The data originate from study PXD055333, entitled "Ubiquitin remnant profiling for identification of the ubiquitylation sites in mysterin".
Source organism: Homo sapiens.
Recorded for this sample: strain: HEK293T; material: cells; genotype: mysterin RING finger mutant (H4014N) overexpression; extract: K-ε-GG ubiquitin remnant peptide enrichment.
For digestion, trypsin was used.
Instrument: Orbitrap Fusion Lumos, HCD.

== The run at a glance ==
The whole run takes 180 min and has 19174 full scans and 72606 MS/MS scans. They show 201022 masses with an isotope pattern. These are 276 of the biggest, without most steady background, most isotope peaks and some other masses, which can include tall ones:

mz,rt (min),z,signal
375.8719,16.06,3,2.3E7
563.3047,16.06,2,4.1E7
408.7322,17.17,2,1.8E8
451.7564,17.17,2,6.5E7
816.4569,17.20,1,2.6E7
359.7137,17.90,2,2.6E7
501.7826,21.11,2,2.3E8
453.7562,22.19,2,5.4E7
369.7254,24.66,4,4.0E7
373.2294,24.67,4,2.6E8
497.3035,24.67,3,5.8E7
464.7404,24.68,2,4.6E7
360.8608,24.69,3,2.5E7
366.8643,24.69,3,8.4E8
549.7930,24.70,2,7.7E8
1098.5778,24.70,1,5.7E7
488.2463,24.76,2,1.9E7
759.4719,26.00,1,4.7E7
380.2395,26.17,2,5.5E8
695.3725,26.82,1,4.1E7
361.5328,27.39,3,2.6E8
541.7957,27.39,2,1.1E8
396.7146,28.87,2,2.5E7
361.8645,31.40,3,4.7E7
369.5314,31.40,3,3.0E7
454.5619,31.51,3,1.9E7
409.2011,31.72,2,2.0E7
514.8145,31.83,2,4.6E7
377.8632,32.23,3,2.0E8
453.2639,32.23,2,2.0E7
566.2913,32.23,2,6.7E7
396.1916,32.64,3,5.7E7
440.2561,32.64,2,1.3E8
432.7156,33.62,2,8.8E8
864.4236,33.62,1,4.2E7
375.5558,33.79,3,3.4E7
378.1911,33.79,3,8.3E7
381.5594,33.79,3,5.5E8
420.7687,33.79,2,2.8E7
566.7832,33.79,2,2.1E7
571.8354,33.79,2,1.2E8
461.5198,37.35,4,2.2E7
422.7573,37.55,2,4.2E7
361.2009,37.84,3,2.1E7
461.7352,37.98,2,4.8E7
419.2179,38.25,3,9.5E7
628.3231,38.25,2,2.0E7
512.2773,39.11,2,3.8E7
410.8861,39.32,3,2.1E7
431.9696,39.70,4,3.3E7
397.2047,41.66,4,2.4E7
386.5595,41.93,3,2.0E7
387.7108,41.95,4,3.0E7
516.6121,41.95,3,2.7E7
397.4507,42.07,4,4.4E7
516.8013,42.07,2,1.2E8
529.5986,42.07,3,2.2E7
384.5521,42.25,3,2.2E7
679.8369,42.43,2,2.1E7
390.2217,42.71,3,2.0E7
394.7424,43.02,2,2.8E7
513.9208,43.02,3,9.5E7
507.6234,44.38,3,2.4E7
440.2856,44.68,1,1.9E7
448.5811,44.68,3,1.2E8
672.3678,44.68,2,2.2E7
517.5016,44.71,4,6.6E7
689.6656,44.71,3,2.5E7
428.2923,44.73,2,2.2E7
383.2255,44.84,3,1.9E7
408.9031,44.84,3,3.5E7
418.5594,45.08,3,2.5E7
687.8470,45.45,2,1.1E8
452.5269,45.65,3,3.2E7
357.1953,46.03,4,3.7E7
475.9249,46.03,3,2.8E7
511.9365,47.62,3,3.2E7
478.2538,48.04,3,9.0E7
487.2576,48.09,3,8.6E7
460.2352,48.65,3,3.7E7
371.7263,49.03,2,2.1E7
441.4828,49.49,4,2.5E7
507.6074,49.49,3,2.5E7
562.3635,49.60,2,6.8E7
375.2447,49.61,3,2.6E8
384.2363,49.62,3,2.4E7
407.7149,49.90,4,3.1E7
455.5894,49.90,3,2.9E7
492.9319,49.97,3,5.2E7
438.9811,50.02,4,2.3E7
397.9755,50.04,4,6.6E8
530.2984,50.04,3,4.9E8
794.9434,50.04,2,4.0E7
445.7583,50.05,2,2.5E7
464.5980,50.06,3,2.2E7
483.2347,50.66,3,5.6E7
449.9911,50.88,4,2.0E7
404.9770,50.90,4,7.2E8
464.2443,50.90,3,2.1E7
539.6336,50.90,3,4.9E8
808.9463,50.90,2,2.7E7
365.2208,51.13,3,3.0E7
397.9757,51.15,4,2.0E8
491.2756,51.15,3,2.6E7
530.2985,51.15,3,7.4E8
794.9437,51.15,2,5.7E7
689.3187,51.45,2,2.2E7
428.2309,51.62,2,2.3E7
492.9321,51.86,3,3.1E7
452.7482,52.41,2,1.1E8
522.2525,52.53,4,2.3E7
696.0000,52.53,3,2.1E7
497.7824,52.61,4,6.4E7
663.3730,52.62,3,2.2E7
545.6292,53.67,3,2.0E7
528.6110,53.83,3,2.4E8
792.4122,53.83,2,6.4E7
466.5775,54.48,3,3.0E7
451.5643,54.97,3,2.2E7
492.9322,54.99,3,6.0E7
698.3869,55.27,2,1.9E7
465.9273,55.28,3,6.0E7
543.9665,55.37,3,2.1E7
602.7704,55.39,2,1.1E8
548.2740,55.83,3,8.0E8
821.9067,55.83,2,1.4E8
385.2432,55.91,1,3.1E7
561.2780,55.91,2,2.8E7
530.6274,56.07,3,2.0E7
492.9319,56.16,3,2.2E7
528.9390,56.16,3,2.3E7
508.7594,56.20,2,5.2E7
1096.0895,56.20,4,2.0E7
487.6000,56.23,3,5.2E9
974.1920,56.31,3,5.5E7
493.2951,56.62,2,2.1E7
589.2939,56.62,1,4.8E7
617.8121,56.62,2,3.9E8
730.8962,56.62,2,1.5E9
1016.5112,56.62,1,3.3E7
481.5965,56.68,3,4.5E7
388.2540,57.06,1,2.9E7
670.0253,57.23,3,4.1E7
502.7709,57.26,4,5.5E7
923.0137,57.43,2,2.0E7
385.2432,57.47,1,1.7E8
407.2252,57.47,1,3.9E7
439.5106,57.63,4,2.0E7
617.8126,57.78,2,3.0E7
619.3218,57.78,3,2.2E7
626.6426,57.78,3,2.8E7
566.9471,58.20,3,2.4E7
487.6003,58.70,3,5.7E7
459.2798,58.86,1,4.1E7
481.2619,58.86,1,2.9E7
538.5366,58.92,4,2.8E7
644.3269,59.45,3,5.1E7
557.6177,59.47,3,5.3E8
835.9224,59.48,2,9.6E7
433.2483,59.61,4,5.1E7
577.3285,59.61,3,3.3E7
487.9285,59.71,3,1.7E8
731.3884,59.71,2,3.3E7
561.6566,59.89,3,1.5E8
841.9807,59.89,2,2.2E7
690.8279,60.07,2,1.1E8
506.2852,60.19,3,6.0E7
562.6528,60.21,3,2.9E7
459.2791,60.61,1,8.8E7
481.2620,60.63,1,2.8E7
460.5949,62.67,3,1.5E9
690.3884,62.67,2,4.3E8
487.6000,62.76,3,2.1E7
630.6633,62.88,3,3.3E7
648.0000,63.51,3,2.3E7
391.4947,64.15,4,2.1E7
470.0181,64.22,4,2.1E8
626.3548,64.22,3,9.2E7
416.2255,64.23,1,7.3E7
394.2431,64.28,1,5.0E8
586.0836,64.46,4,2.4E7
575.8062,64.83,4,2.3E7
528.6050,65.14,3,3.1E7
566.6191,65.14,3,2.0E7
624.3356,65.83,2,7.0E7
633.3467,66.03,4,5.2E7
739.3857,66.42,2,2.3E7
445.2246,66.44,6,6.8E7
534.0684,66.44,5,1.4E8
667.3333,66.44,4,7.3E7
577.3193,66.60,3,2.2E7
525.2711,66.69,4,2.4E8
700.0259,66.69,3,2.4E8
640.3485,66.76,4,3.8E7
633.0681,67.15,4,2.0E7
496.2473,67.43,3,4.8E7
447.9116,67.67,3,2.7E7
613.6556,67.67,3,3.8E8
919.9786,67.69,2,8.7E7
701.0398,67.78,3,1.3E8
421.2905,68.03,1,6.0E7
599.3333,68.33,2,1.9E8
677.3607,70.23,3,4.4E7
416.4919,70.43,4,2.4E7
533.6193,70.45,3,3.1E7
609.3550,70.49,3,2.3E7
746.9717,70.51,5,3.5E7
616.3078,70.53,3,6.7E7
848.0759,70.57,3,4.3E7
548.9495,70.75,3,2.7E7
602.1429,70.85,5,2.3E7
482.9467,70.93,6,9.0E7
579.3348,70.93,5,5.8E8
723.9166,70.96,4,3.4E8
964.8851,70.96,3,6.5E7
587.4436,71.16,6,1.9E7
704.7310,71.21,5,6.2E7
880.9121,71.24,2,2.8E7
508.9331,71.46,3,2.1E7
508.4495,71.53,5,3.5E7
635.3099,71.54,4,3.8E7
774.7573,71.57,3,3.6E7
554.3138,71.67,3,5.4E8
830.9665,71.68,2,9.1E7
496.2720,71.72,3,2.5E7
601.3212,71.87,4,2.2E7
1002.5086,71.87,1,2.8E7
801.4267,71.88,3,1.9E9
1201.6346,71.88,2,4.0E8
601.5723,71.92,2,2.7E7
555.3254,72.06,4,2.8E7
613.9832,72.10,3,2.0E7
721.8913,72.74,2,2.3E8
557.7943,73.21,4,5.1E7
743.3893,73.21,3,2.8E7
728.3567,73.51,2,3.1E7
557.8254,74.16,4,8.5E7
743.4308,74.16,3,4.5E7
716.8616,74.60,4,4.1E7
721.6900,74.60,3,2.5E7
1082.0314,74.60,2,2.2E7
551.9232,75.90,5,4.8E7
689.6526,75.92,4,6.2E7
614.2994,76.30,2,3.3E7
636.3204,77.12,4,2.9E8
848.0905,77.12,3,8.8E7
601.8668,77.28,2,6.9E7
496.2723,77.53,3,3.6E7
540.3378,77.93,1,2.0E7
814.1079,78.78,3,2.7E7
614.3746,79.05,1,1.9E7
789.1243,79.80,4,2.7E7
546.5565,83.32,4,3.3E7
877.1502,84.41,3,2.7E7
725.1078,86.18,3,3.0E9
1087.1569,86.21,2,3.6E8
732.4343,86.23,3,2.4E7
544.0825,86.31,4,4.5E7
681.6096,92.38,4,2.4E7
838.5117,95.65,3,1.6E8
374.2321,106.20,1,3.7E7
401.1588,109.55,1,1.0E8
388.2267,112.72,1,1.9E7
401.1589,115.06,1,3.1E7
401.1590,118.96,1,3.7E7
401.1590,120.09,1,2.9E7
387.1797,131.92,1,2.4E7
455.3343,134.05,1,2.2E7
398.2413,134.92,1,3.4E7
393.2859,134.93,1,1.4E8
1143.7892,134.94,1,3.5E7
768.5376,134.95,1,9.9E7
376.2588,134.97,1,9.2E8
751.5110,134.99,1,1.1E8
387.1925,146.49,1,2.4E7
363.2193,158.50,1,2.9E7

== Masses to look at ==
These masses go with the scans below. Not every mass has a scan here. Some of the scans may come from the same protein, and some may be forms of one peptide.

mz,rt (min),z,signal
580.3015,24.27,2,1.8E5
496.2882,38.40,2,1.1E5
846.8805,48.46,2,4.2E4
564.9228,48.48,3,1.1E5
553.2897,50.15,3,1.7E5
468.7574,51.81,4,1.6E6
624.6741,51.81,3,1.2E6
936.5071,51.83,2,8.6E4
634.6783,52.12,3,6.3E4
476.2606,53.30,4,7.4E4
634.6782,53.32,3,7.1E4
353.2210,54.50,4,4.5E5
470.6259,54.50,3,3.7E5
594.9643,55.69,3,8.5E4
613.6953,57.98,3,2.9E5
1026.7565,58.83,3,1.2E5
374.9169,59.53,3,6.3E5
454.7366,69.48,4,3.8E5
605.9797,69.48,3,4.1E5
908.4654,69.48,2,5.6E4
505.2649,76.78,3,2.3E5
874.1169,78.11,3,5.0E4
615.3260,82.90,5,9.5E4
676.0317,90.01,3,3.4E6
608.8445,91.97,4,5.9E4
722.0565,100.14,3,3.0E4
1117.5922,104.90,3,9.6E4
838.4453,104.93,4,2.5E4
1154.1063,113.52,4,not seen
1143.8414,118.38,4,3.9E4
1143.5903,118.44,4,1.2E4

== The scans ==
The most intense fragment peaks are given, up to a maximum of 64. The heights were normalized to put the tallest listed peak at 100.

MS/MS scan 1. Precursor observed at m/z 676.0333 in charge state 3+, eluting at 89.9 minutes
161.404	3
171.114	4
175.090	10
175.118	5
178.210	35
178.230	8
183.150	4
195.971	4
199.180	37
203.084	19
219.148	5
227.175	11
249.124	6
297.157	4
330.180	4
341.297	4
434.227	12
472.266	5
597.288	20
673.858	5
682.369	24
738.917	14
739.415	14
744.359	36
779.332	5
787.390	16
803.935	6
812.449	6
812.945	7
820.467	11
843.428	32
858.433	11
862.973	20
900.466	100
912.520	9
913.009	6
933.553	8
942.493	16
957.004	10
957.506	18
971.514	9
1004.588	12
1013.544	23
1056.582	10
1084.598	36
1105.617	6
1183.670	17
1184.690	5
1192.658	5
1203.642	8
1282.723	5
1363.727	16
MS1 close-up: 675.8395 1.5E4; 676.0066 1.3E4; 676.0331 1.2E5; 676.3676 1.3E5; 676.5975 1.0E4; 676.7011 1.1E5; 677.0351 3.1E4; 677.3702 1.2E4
What each peak is: 171.114 (int(AV)) | 199.180 (a2) | 227.175 (b2) | 434.227 (y4) | 597.288 (y5) | 744.359 (y6) | 787.390 (b7) | 843.428 (y7) | 900.466 (b8) | 942.493 (y8) | 957.004 (y17++) | 957.506 (y17++ isotope) | 1013.544 (b9) | 1084.598 (b10) | 1183.670 (b11) | 1282.723 (b12)
First choice: IISSDRDLLAVVFYGTEK
Estimated probability: 0.99

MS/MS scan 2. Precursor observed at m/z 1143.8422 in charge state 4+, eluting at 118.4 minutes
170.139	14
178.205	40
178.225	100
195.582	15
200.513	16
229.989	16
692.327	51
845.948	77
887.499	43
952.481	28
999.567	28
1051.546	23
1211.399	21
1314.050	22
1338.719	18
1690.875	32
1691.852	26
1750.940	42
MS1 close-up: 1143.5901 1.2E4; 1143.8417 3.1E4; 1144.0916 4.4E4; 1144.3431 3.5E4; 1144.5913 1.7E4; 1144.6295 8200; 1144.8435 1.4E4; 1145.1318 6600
What each peak is: 692.327 (y6) | 845.948 (y15++) | 952.481 (y8) | 1051.546 (y9) | 1690.875 (y15)
First choice: NIPPYFVALVPQEEELDDQK(gg)IQVTPPGFQLVFLPFADDK via the M+1 peak
Estimated probability: 0.60

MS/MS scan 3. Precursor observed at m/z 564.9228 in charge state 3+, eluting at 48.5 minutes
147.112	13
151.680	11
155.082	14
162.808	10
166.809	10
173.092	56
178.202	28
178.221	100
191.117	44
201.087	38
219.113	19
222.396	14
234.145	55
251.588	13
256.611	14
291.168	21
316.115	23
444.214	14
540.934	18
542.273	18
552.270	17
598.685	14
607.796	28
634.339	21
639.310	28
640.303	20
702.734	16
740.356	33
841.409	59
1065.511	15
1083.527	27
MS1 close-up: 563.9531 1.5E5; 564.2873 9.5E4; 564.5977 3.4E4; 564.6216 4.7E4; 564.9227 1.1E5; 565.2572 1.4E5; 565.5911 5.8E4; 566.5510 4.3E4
What each peak is: 147.112 (y1) | 173.092 (a2) | 201.087 (b2) | 291.168 (y3) | 316.115 (b3) | 542.273 (y9++) | 552.270 (y5) | 607.796 (y10++) | 639.310 (y6) | 740.356 (y7) | 841.409 (y8) | 1065.511 (y9-H2O) | 1083.527 (y9)
First choice: AEDYMK(gg)TTSNFSGK
Estimated probability: 0.99

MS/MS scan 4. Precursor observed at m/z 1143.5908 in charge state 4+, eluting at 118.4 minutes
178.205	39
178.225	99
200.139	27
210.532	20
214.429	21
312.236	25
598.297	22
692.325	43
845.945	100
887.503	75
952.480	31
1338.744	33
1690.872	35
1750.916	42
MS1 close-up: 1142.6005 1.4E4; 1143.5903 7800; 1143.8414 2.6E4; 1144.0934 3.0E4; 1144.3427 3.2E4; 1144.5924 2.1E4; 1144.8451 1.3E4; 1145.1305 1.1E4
What each peak is: 200.139 (a2) | 692.325 (y6) | 845.945 (y15++) | 952.480 (y8) | 1690.872 (y15)
First choice: NIPPYFVALVPQEEELDDQK(gg)IQVTPPGFQLVFLPFADDK
Estimated probability: 0.60

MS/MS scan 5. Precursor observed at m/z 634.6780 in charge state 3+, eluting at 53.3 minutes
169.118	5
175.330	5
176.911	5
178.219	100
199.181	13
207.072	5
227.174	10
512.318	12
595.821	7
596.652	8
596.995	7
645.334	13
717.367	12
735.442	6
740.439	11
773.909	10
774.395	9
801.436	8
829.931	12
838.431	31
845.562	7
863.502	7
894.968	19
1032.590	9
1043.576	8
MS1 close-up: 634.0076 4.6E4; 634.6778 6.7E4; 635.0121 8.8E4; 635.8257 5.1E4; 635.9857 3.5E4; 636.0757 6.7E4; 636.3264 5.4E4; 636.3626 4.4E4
What each peak is: 199.181 (a2) | 227.174 (b2) | 595.821 (y9++) | 717.367 (y11++) | 773.909 (y12++) | 801.436 (y7) | 829.931 (y13-NH3++) | 838.431 (y13++) | 894.968 (y14++) | 1043.576 (y8)
First choice: ILELDQFK(gg)GQQGQKR
Estimated probability: 0.95
Runners-up: ILELDQFKGQQGQK(gg)R, probability 0.05
Positional isomers that this scan does not fully resolve.

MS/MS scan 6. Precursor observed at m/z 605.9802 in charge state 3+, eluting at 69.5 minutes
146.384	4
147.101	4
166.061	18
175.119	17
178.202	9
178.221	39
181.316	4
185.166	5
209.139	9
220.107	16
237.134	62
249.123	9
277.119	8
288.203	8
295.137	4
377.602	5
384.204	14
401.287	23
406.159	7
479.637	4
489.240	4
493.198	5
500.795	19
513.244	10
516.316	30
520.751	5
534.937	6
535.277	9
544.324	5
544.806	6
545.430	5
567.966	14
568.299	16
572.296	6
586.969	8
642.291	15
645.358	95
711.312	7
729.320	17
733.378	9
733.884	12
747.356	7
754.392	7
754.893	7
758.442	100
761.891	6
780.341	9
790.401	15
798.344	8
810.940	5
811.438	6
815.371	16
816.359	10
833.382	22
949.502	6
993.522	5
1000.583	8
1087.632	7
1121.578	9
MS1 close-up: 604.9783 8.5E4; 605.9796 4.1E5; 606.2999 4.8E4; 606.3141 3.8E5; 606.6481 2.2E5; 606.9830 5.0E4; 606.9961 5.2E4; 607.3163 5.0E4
What each peak is: 175.119 (y1) | 209.139 (a2) | 237.134 (b2) | 249.123 (int(FE-CO)) | 277.119 (int(FE)) | 288.203 (y2) | 384.204 (b3) | 401.287 (y3) | 406.159 (int(FEE)) | 500.795 (y7++) | 513.244 (b4) | 516.316 (y4) | 520.751 (b8-H2O++) | 642.291 (b5) | 645.358 (y5) | 711.312 (b6-H2O) | 729.320 (b6) | 758.442 (y6) | 790.401 (y12++) | 798.344 (b7-H2O) | 816.359 (b7) | 1000.583 (y7)
First choice: VHFEESSK(gg)LEDLLR
Estimated probability: 0.99

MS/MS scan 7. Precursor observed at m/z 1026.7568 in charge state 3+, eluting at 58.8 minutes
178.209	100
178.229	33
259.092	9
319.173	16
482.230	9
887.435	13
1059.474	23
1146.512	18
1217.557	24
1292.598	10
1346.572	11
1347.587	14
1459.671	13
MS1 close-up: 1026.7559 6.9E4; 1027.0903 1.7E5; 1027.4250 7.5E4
What each peak is: 259.092 (int(EE)) | 319.173 (y3) | 482.230 (y4) | 887.435 (y6) | 1059.474 (y8) | 1146.512 (y9) | 1217.557 (y10) | 1346.572 (y11) | 1459.671 (y12)
First choice: TEGDEEAEEEQEENLEASGDYK(gg)YSGR
Estimated probability: 0.90

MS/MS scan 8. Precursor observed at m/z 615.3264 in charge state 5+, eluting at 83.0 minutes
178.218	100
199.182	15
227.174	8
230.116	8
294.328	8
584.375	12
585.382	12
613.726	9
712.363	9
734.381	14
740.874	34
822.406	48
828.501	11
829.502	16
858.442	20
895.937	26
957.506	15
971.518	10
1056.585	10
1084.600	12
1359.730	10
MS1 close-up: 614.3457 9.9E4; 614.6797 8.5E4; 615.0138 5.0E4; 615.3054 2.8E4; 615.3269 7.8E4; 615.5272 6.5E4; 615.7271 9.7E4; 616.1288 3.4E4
What each peak is: 199.182 (a2) | 227.174 (b2) | 712.363 (y11++) | 740.874 (y12++) | 822.406 (y13++) | 895.937 (y14++) | 1084.600 (b10)
First choice: IISSDRDLLAVVFYGTEK(gg)DKNSVNFK
Estimated probability: 0.30
Runners-up: IISSDRDLLAVVFYGTEKDK(gg)NSVNFK, probability 0.30
Positional isomers that this scan does not fully resolve.

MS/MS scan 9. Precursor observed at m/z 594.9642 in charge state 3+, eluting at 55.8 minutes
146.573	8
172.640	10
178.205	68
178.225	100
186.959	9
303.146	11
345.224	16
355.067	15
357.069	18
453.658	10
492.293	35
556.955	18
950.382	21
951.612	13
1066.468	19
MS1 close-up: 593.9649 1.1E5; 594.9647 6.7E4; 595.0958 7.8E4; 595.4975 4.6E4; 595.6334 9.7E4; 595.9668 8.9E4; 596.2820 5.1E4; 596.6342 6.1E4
What each peak is: 345.224 (y3) | 492.293 (y4) | 950.382 (b8)
First choice: FRTDEADDVK(gg)FAVR
Estimated probability: 0.60

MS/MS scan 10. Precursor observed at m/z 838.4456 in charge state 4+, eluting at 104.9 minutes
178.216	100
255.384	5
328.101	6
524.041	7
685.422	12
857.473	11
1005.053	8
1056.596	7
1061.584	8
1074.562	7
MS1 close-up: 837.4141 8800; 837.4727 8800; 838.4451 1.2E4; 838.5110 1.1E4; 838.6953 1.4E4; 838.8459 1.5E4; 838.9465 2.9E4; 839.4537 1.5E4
What each peak is: 685.422 (y7) | 857.473 (y9) | 1005.053 (y19++) | 1061.584 (y20++)
First choice: SALANQIDWTEIGLIVK(gg)EAQAQGDPVASAIK
Estimated probability: 0.60

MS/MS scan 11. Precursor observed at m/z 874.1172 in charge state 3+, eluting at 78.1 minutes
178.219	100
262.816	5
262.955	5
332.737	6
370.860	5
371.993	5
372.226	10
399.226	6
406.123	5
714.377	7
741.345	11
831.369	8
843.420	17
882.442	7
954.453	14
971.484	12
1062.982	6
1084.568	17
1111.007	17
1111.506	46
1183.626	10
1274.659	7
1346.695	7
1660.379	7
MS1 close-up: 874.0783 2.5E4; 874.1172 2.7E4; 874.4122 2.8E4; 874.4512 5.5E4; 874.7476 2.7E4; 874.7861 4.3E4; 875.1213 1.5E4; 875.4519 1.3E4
What each peak is: 372.226 (y4) | 714.377 (y7) | 843.420 (y8) | 954.453 (y9-NH3) | 971.484 (y9) | 1084.568 (y10) | 1183.626 (y11) | 1274.659 (b10) | 1346.695 (y12)
First choice: DK(gg)NSVNFKNIYVLQELDNPGAK
Estimated probability: 0.50
Runners-up: DKNSVNFK(gg)NIYVLQELDNPGAK, probability 0.40
Positional isomers that this scan does not fully resolve.

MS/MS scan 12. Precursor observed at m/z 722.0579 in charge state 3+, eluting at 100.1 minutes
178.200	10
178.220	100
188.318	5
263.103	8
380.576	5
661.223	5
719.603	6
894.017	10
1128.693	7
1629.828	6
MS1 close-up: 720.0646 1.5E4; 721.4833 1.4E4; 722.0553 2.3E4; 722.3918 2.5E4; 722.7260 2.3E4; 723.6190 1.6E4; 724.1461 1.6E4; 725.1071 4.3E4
What each peak is: 263.103 (b2) | 894.017 (y15++) | 1128.693 (y9)
First choice: FDDPGLMLM(ox)GFK(gg)PLVLLK
Estimated probability: 0.25
Runners-up: FDDPGLM(ox)LMGFK(gg)PLVLLK, probability 0.20; FDDPGLM(ox)LMGFKPLVLLK(gg), probability 0.15
Positional isomers that this scan does not fully resolve.

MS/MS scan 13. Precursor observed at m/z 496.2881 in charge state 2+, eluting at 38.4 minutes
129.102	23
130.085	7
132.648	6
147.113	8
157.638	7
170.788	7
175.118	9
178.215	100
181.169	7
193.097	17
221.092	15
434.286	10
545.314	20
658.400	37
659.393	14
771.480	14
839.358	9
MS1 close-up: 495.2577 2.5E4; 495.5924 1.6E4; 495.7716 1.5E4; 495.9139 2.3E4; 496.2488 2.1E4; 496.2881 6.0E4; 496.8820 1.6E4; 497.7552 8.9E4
What each peak is: 175.118 (y1) | 193.097 (a2) | 221.092 (b2) | 545.314 (y3) | 658.400 (y4) | 771.480 (y5)
First choice: GYIIQK(gg)R
Estimated probability: 0.90

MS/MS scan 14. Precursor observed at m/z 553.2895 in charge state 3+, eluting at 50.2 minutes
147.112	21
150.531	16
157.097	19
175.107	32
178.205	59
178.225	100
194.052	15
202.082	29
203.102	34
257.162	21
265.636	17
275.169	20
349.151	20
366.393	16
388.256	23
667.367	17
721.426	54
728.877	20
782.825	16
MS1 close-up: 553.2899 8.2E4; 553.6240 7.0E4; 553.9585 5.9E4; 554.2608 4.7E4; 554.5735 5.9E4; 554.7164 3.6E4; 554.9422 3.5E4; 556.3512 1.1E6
What each peak is: 147.112 (y1) | 175.107 (a2) | 203.102 (b2) | 257.162 (y2-H2O) | 275.169 (y2) | 349.151 (int(SNF)) | 388.256 (y3) | 721.426 (y6)
First choice: TTSNFSGK(gg)GYIIQK
Estimated probability: 0.90

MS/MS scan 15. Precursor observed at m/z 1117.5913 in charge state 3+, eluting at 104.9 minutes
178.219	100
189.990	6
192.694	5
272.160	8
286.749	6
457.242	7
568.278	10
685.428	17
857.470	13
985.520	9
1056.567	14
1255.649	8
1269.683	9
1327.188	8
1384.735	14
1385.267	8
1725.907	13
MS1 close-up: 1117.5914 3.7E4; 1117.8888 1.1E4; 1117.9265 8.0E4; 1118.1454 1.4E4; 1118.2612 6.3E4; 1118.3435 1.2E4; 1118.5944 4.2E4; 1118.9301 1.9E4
What each peak is: 272.160 (b3) | 457.242 (b5) | 568.278 (b6-NH3) | 685.428 (y7) | 857.470 (y9) | 985.520 (y10) | 1056.567 (y11) | 1255.649 (y13) | 1269.683 (y23++) | 1327.188 (y24++) | 1725.907 (y16)
First choice: SALANQIDWTEIGLIVK(gg)EAQAQGDPVASAIK
Estimated probability: 0.90

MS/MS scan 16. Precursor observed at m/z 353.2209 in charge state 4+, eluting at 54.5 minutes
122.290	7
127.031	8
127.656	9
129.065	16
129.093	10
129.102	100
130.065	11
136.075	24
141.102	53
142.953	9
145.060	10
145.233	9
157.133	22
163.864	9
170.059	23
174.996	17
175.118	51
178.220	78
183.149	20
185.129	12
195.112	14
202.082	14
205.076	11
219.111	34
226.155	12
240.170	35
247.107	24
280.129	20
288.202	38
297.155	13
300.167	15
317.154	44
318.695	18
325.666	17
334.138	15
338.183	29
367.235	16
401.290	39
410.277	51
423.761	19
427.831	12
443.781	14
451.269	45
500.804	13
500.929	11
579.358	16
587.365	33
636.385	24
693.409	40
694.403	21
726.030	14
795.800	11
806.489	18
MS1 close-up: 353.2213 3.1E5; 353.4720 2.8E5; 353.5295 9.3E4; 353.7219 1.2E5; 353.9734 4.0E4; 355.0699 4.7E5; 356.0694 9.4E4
What each peak is: 136.075 (immonium Y) | 157.133 (a2) | 175.118 (y1) | 185.129 (b2) | 338.183 (y2) | 410.277 (b4) | 451.269 (y3) | 500.804 (y7++) | 587.365 (b6-NH3) | 693.409 (y4) | 806.489 (y5)
First choice: ALKPPPIK(gg)LYR
Estimated probability: 0.90
Runners-up: ALK(gg)PPPIKLYR, probability 0.10
Positional isomers that this scan does not fully resolve.

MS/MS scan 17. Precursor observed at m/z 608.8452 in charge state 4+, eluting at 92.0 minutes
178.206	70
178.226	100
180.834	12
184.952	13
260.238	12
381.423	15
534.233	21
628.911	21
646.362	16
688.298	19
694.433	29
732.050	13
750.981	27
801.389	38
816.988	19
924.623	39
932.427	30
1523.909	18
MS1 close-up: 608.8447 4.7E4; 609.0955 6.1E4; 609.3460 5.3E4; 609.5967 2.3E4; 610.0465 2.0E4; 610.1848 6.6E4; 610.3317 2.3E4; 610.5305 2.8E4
What each peak is: 534.233 (b4) | 628.911 (y10++) | 688.298 (b6) | 694.433 (y11++) | 750.981 (y12++) | 801.389 (b7) | 924.623 (y7) | 932.427 (b8)
First choice: RFDDPGLMLMGFKPLVLLK(gg)K
Estimated probability: 0.80
Runners-up: RFDDPGLMLMGFKPLVLLKK(gg), probability 0.05
Positional isomers that this scan does not fully resolve.

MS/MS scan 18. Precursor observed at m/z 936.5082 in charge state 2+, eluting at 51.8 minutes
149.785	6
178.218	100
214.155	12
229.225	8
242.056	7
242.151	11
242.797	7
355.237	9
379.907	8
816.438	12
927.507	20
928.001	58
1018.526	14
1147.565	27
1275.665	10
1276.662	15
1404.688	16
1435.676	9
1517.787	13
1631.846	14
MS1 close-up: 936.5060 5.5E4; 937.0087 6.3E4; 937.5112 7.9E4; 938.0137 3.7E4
What each peak is: 214.155 (a2) | 242.151 (b2) | 355.237 (b3) | 927.507 (parent-H2O++) | 928.001 (parent-NH3++) | 1018.526 (y7) | 1147.565 (y8) | 1275.665 (y9) | 1276.662 (y9 isotope) | 1404.688 (y10) | 1517.787 (y11)
First choice: QIILEKEETEELK(gg)R
Estimated probability: 0.90

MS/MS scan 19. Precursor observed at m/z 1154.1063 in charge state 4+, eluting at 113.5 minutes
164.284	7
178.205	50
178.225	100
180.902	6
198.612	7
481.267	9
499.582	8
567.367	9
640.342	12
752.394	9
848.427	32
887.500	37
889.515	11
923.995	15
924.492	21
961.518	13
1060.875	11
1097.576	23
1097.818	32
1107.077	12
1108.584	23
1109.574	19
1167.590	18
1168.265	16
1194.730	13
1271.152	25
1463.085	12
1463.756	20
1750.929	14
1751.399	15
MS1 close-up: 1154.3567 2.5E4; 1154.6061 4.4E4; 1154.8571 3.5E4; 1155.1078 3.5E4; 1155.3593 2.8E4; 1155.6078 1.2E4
What each peak is: 481.267 (y8++) | 848.427 (y7) | 923.995 (y16++) | 924.492 (y16++ isotope) | 961.518 (y8) | 1108.584 (y9)
First choice: NIPPYFVALVPQEEELDDQKIQVTPPGFQLVFLPFADDKR
Estimated probability: 0.60

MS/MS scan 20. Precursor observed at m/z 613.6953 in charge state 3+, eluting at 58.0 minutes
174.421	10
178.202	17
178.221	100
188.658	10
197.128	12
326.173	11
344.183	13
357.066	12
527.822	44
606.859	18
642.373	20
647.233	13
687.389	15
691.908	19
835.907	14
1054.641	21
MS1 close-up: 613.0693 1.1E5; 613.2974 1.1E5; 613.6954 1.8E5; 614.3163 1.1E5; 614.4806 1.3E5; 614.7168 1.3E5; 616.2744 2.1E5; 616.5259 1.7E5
What each peak is: 197.128 (b2-H2O) | 326.173 (b3-H2O) | 344.183 (b3) | 527.822 (y8++) | 606.859 (y10++) | 642.373 (y11++) | 691.908 (y12++) | 1054.641 (y8)
First choice: LTEIVASAPK(gg)GELLKR
Estimated probability: 0.60
Runners-up: LTEIVASAPKGELLK(gg)R, probability 0.30
Positional isomers that this scan does not fully resolve.

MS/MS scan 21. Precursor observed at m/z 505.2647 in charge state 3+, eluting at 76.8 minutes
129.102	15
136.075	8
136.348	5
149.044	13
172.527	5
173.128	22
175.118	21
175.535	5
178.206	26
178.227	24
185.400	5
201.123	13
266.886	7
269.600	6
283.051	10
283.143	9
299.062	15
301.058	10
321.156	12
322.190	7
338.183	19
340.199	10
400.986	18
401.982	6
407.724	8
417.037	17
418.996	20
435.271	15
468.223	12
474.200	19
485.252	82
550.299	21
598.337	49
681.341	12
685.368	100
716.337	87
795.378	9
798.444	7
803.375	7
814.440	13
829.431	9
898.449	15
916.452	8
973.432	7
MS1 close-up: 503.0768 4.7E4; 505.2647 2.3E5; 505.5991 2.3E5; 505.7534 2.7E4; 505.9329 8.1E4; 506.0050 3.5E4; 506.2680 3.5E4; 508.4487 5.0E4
What each peak is: 136.075 (immonium Y) | 173.128 (int(IS-CO)) | 175.118 (y1) | 201.123 (int(IS)) | 321.156 (y2-NH3) | 322.190 (b2-H2O) | 338.183 (y2) | 340.199 (b2) | 468.223 (y3-NH3) | 474.200 (int(PGGFD)) | 485.252 (y3) | 598.337 (y4) | 685.368 (y5) | 716.337 (b6) | 798.444 (y6) | 829.431 (b7) | 898.449 (b8-H2O) | 916.452 (b8)
First choice: K(gg)PGGFDISLFYR
Estimated probability: 0.99

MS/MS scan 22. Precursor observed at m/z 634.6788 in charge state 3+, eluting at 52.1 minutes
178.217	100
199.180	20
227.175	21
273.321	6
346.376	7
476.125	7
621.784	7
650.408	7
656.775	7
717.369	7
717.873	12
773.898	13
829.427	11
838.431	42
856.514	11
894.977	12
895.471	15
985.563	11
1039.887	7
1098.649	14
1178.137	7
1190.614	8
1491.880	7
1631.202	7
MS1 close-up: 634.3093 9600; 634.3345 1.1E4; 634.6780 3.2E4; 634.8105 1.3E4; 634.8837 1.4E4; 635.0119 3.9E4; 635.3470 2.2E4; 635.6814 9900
The same precursor as scan 5. Shared peaks include scan 5's b2, y11++, y12++, y13++ and y14++.
What each peak is: 199.180 (a2) | 227.175 (b2) | 717.369 (y11++) | 717.873 (y11++ isotope) | 773.898 (y12++) | 829.427 (y13-H2O++) | 838.431 (y13++) | 894.977 (y14++) | 895.471 (y14++ isotope)
First choice: ILELDQFK(gg)GQQGQKR
Estimated probability: 0.55
Runners-up: ILELDQFKGQQGQK(gg)R, probability 0.35
Positional isomers that this scan does not fully resolve.

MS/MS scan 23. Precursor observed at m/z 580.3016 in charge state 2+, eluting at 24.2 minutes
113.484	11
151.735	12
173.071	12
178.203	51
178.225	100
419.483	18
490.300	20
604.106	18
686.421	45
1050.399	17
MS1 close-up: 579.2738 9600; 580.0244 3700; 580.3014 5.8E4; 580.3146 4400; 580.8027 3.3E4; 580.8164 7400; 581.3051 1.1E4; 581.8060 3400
What each peak is: 490.300 (y3) | 686.421 (y5)
First choice: ETNEPVK(gg)TK
Estimated probability: 0.75
Runners-up: ETNEPVKTK(gg), probability 0.10
Positional isomers that this scan does not fully resolve.

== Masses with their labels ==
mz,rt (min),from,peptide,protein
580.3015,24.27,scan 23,ETNEPVK(gg)TK (site uncertain),XRCC6
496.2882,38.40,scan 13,GYIIQK(gg)R,NEMF
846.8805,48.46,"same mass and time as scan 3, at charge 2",AEDYMK(gg)TTSNFSGK,NEMF
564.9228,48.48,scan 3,AEDYMK(gg)TTSNFSGK,NEMF
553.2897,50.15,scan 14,TTSNFSGK(gg)GYIIQK,NEMF
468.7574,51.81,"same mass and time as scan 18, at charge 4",QIILEKEETEELK(gg)R,XRCC6
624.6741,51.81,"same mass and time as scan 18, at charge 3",QIILEKEETEELK(gg)R,XRCC6
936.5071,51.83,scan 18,QIILEKEETEELK(gg)R,XRCC6
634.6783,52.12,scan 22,ILELDQFK(gg)GQQGQKR (site uncertain),XRCC6
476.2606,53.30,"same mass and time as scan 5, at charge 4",ILELDQFK(gg)GQQGQKR (site uncertain),XRCC6
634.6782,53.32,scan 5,ILELDQFK(gg)GQQGQKR (site uncertain),XRCC6
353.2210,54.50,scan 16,ALKPPPIK(gg)LYR (site uncertain),XRCC6
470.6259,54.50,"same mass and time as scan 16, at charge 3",ALKPPPIK(gg)LYR (site uncertain),XRCC6
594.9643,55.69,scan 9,FRTDEADDVK(gg)FAVR (uncertain),"NEMF, if the peptide is right"
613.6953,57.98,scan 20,LTEIVASAPK(gg)GELLKR (site uncertain),NEMF
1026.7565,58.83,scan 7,TEGDEEAEEEQEENLEASGDYK(gg)YSGR,XRCC6
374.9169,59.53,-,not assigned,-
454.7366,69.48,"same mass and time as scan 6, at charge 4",VHFEESSK(gg)LEDLLR,XRCC6
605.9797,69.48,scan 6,VHFEESSK(gg)LEDLLR,XRCC6
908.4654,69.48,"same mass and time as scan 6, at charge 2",VHFEESSK(gg)LEDLLR,XRCC6
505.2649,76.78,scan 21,K(gg)PGGFDISLFYR,XRCC6
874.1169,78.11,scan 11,DK(gg)NSVNFKNIYVLQELDNPGAK (site uncertain),XRCC6
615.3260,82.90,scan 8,IISSDRDLLAVVFYGTEK(gg)DKNSVNFK (only a guess),"XRCC6, if the peptide is right"
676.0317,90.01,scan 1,IISSDRDLLAVVFYGTEK,XRCC6
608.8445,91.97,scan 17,RFDDPGLMLMGFKPLVLLK(gg)K (site uncertain),XRCC6
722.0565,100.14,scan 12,FDDPGLMLM(ox)GFK(gg)PLVLLK (only a guess),"XRCC6, if the peptide is right"
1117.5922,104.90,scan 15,SALANQIDWTEIGLIVK(gg)EAQAQGDPVASAIK,NEMF
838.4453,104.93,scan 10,SALANQIDWTEIGLIVK(gg)EAQAQGDPVASAIK (uncertain),"NEMF, if the peptide is right"
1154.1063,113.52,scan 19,NIPPYFVALVPQEEELDDQKIQVTPPGFQLVFLPFADDKR (uncertain),"XRCC6, if the peptide is right"
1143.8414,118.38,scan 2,NIPPYFVALVPQEEELDDQK(gg)IQVTPPGFQLVFLPFADDK via the M+1 peak (uncertain),"XRCC6, if the peptide is right"
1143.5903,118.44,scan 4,NIPPYFVALVPQEEELDDQK(gg)IQVTPPGFQLVFLPFADDK (uncertain),"XRCC6, if the peptide is right"

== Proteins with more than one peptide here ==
- Scans 1, 5, 6, 7, 11, 16, 17, 18, 21, 22 and 23: 10 peptides of X-ray repair cross-complementing protein 6 (XRCC6, P12956). These scans cover residues 10-35, 75-114, 116-130, 207-218, 231-244, 280-299 and 326-358 of its 609 residues. Scans 2, 4, 8, 12 and 19 may belong here too.
- Scans 3, 13, 14, 15 and 20: 5 peptides of Ribosome quality control complex subunit NEMF (NEMF, O60524). These scans cover residues 170-185, 232-252 and 367-397 of its 1076 residues. Scans 9 and 10 may belong here too.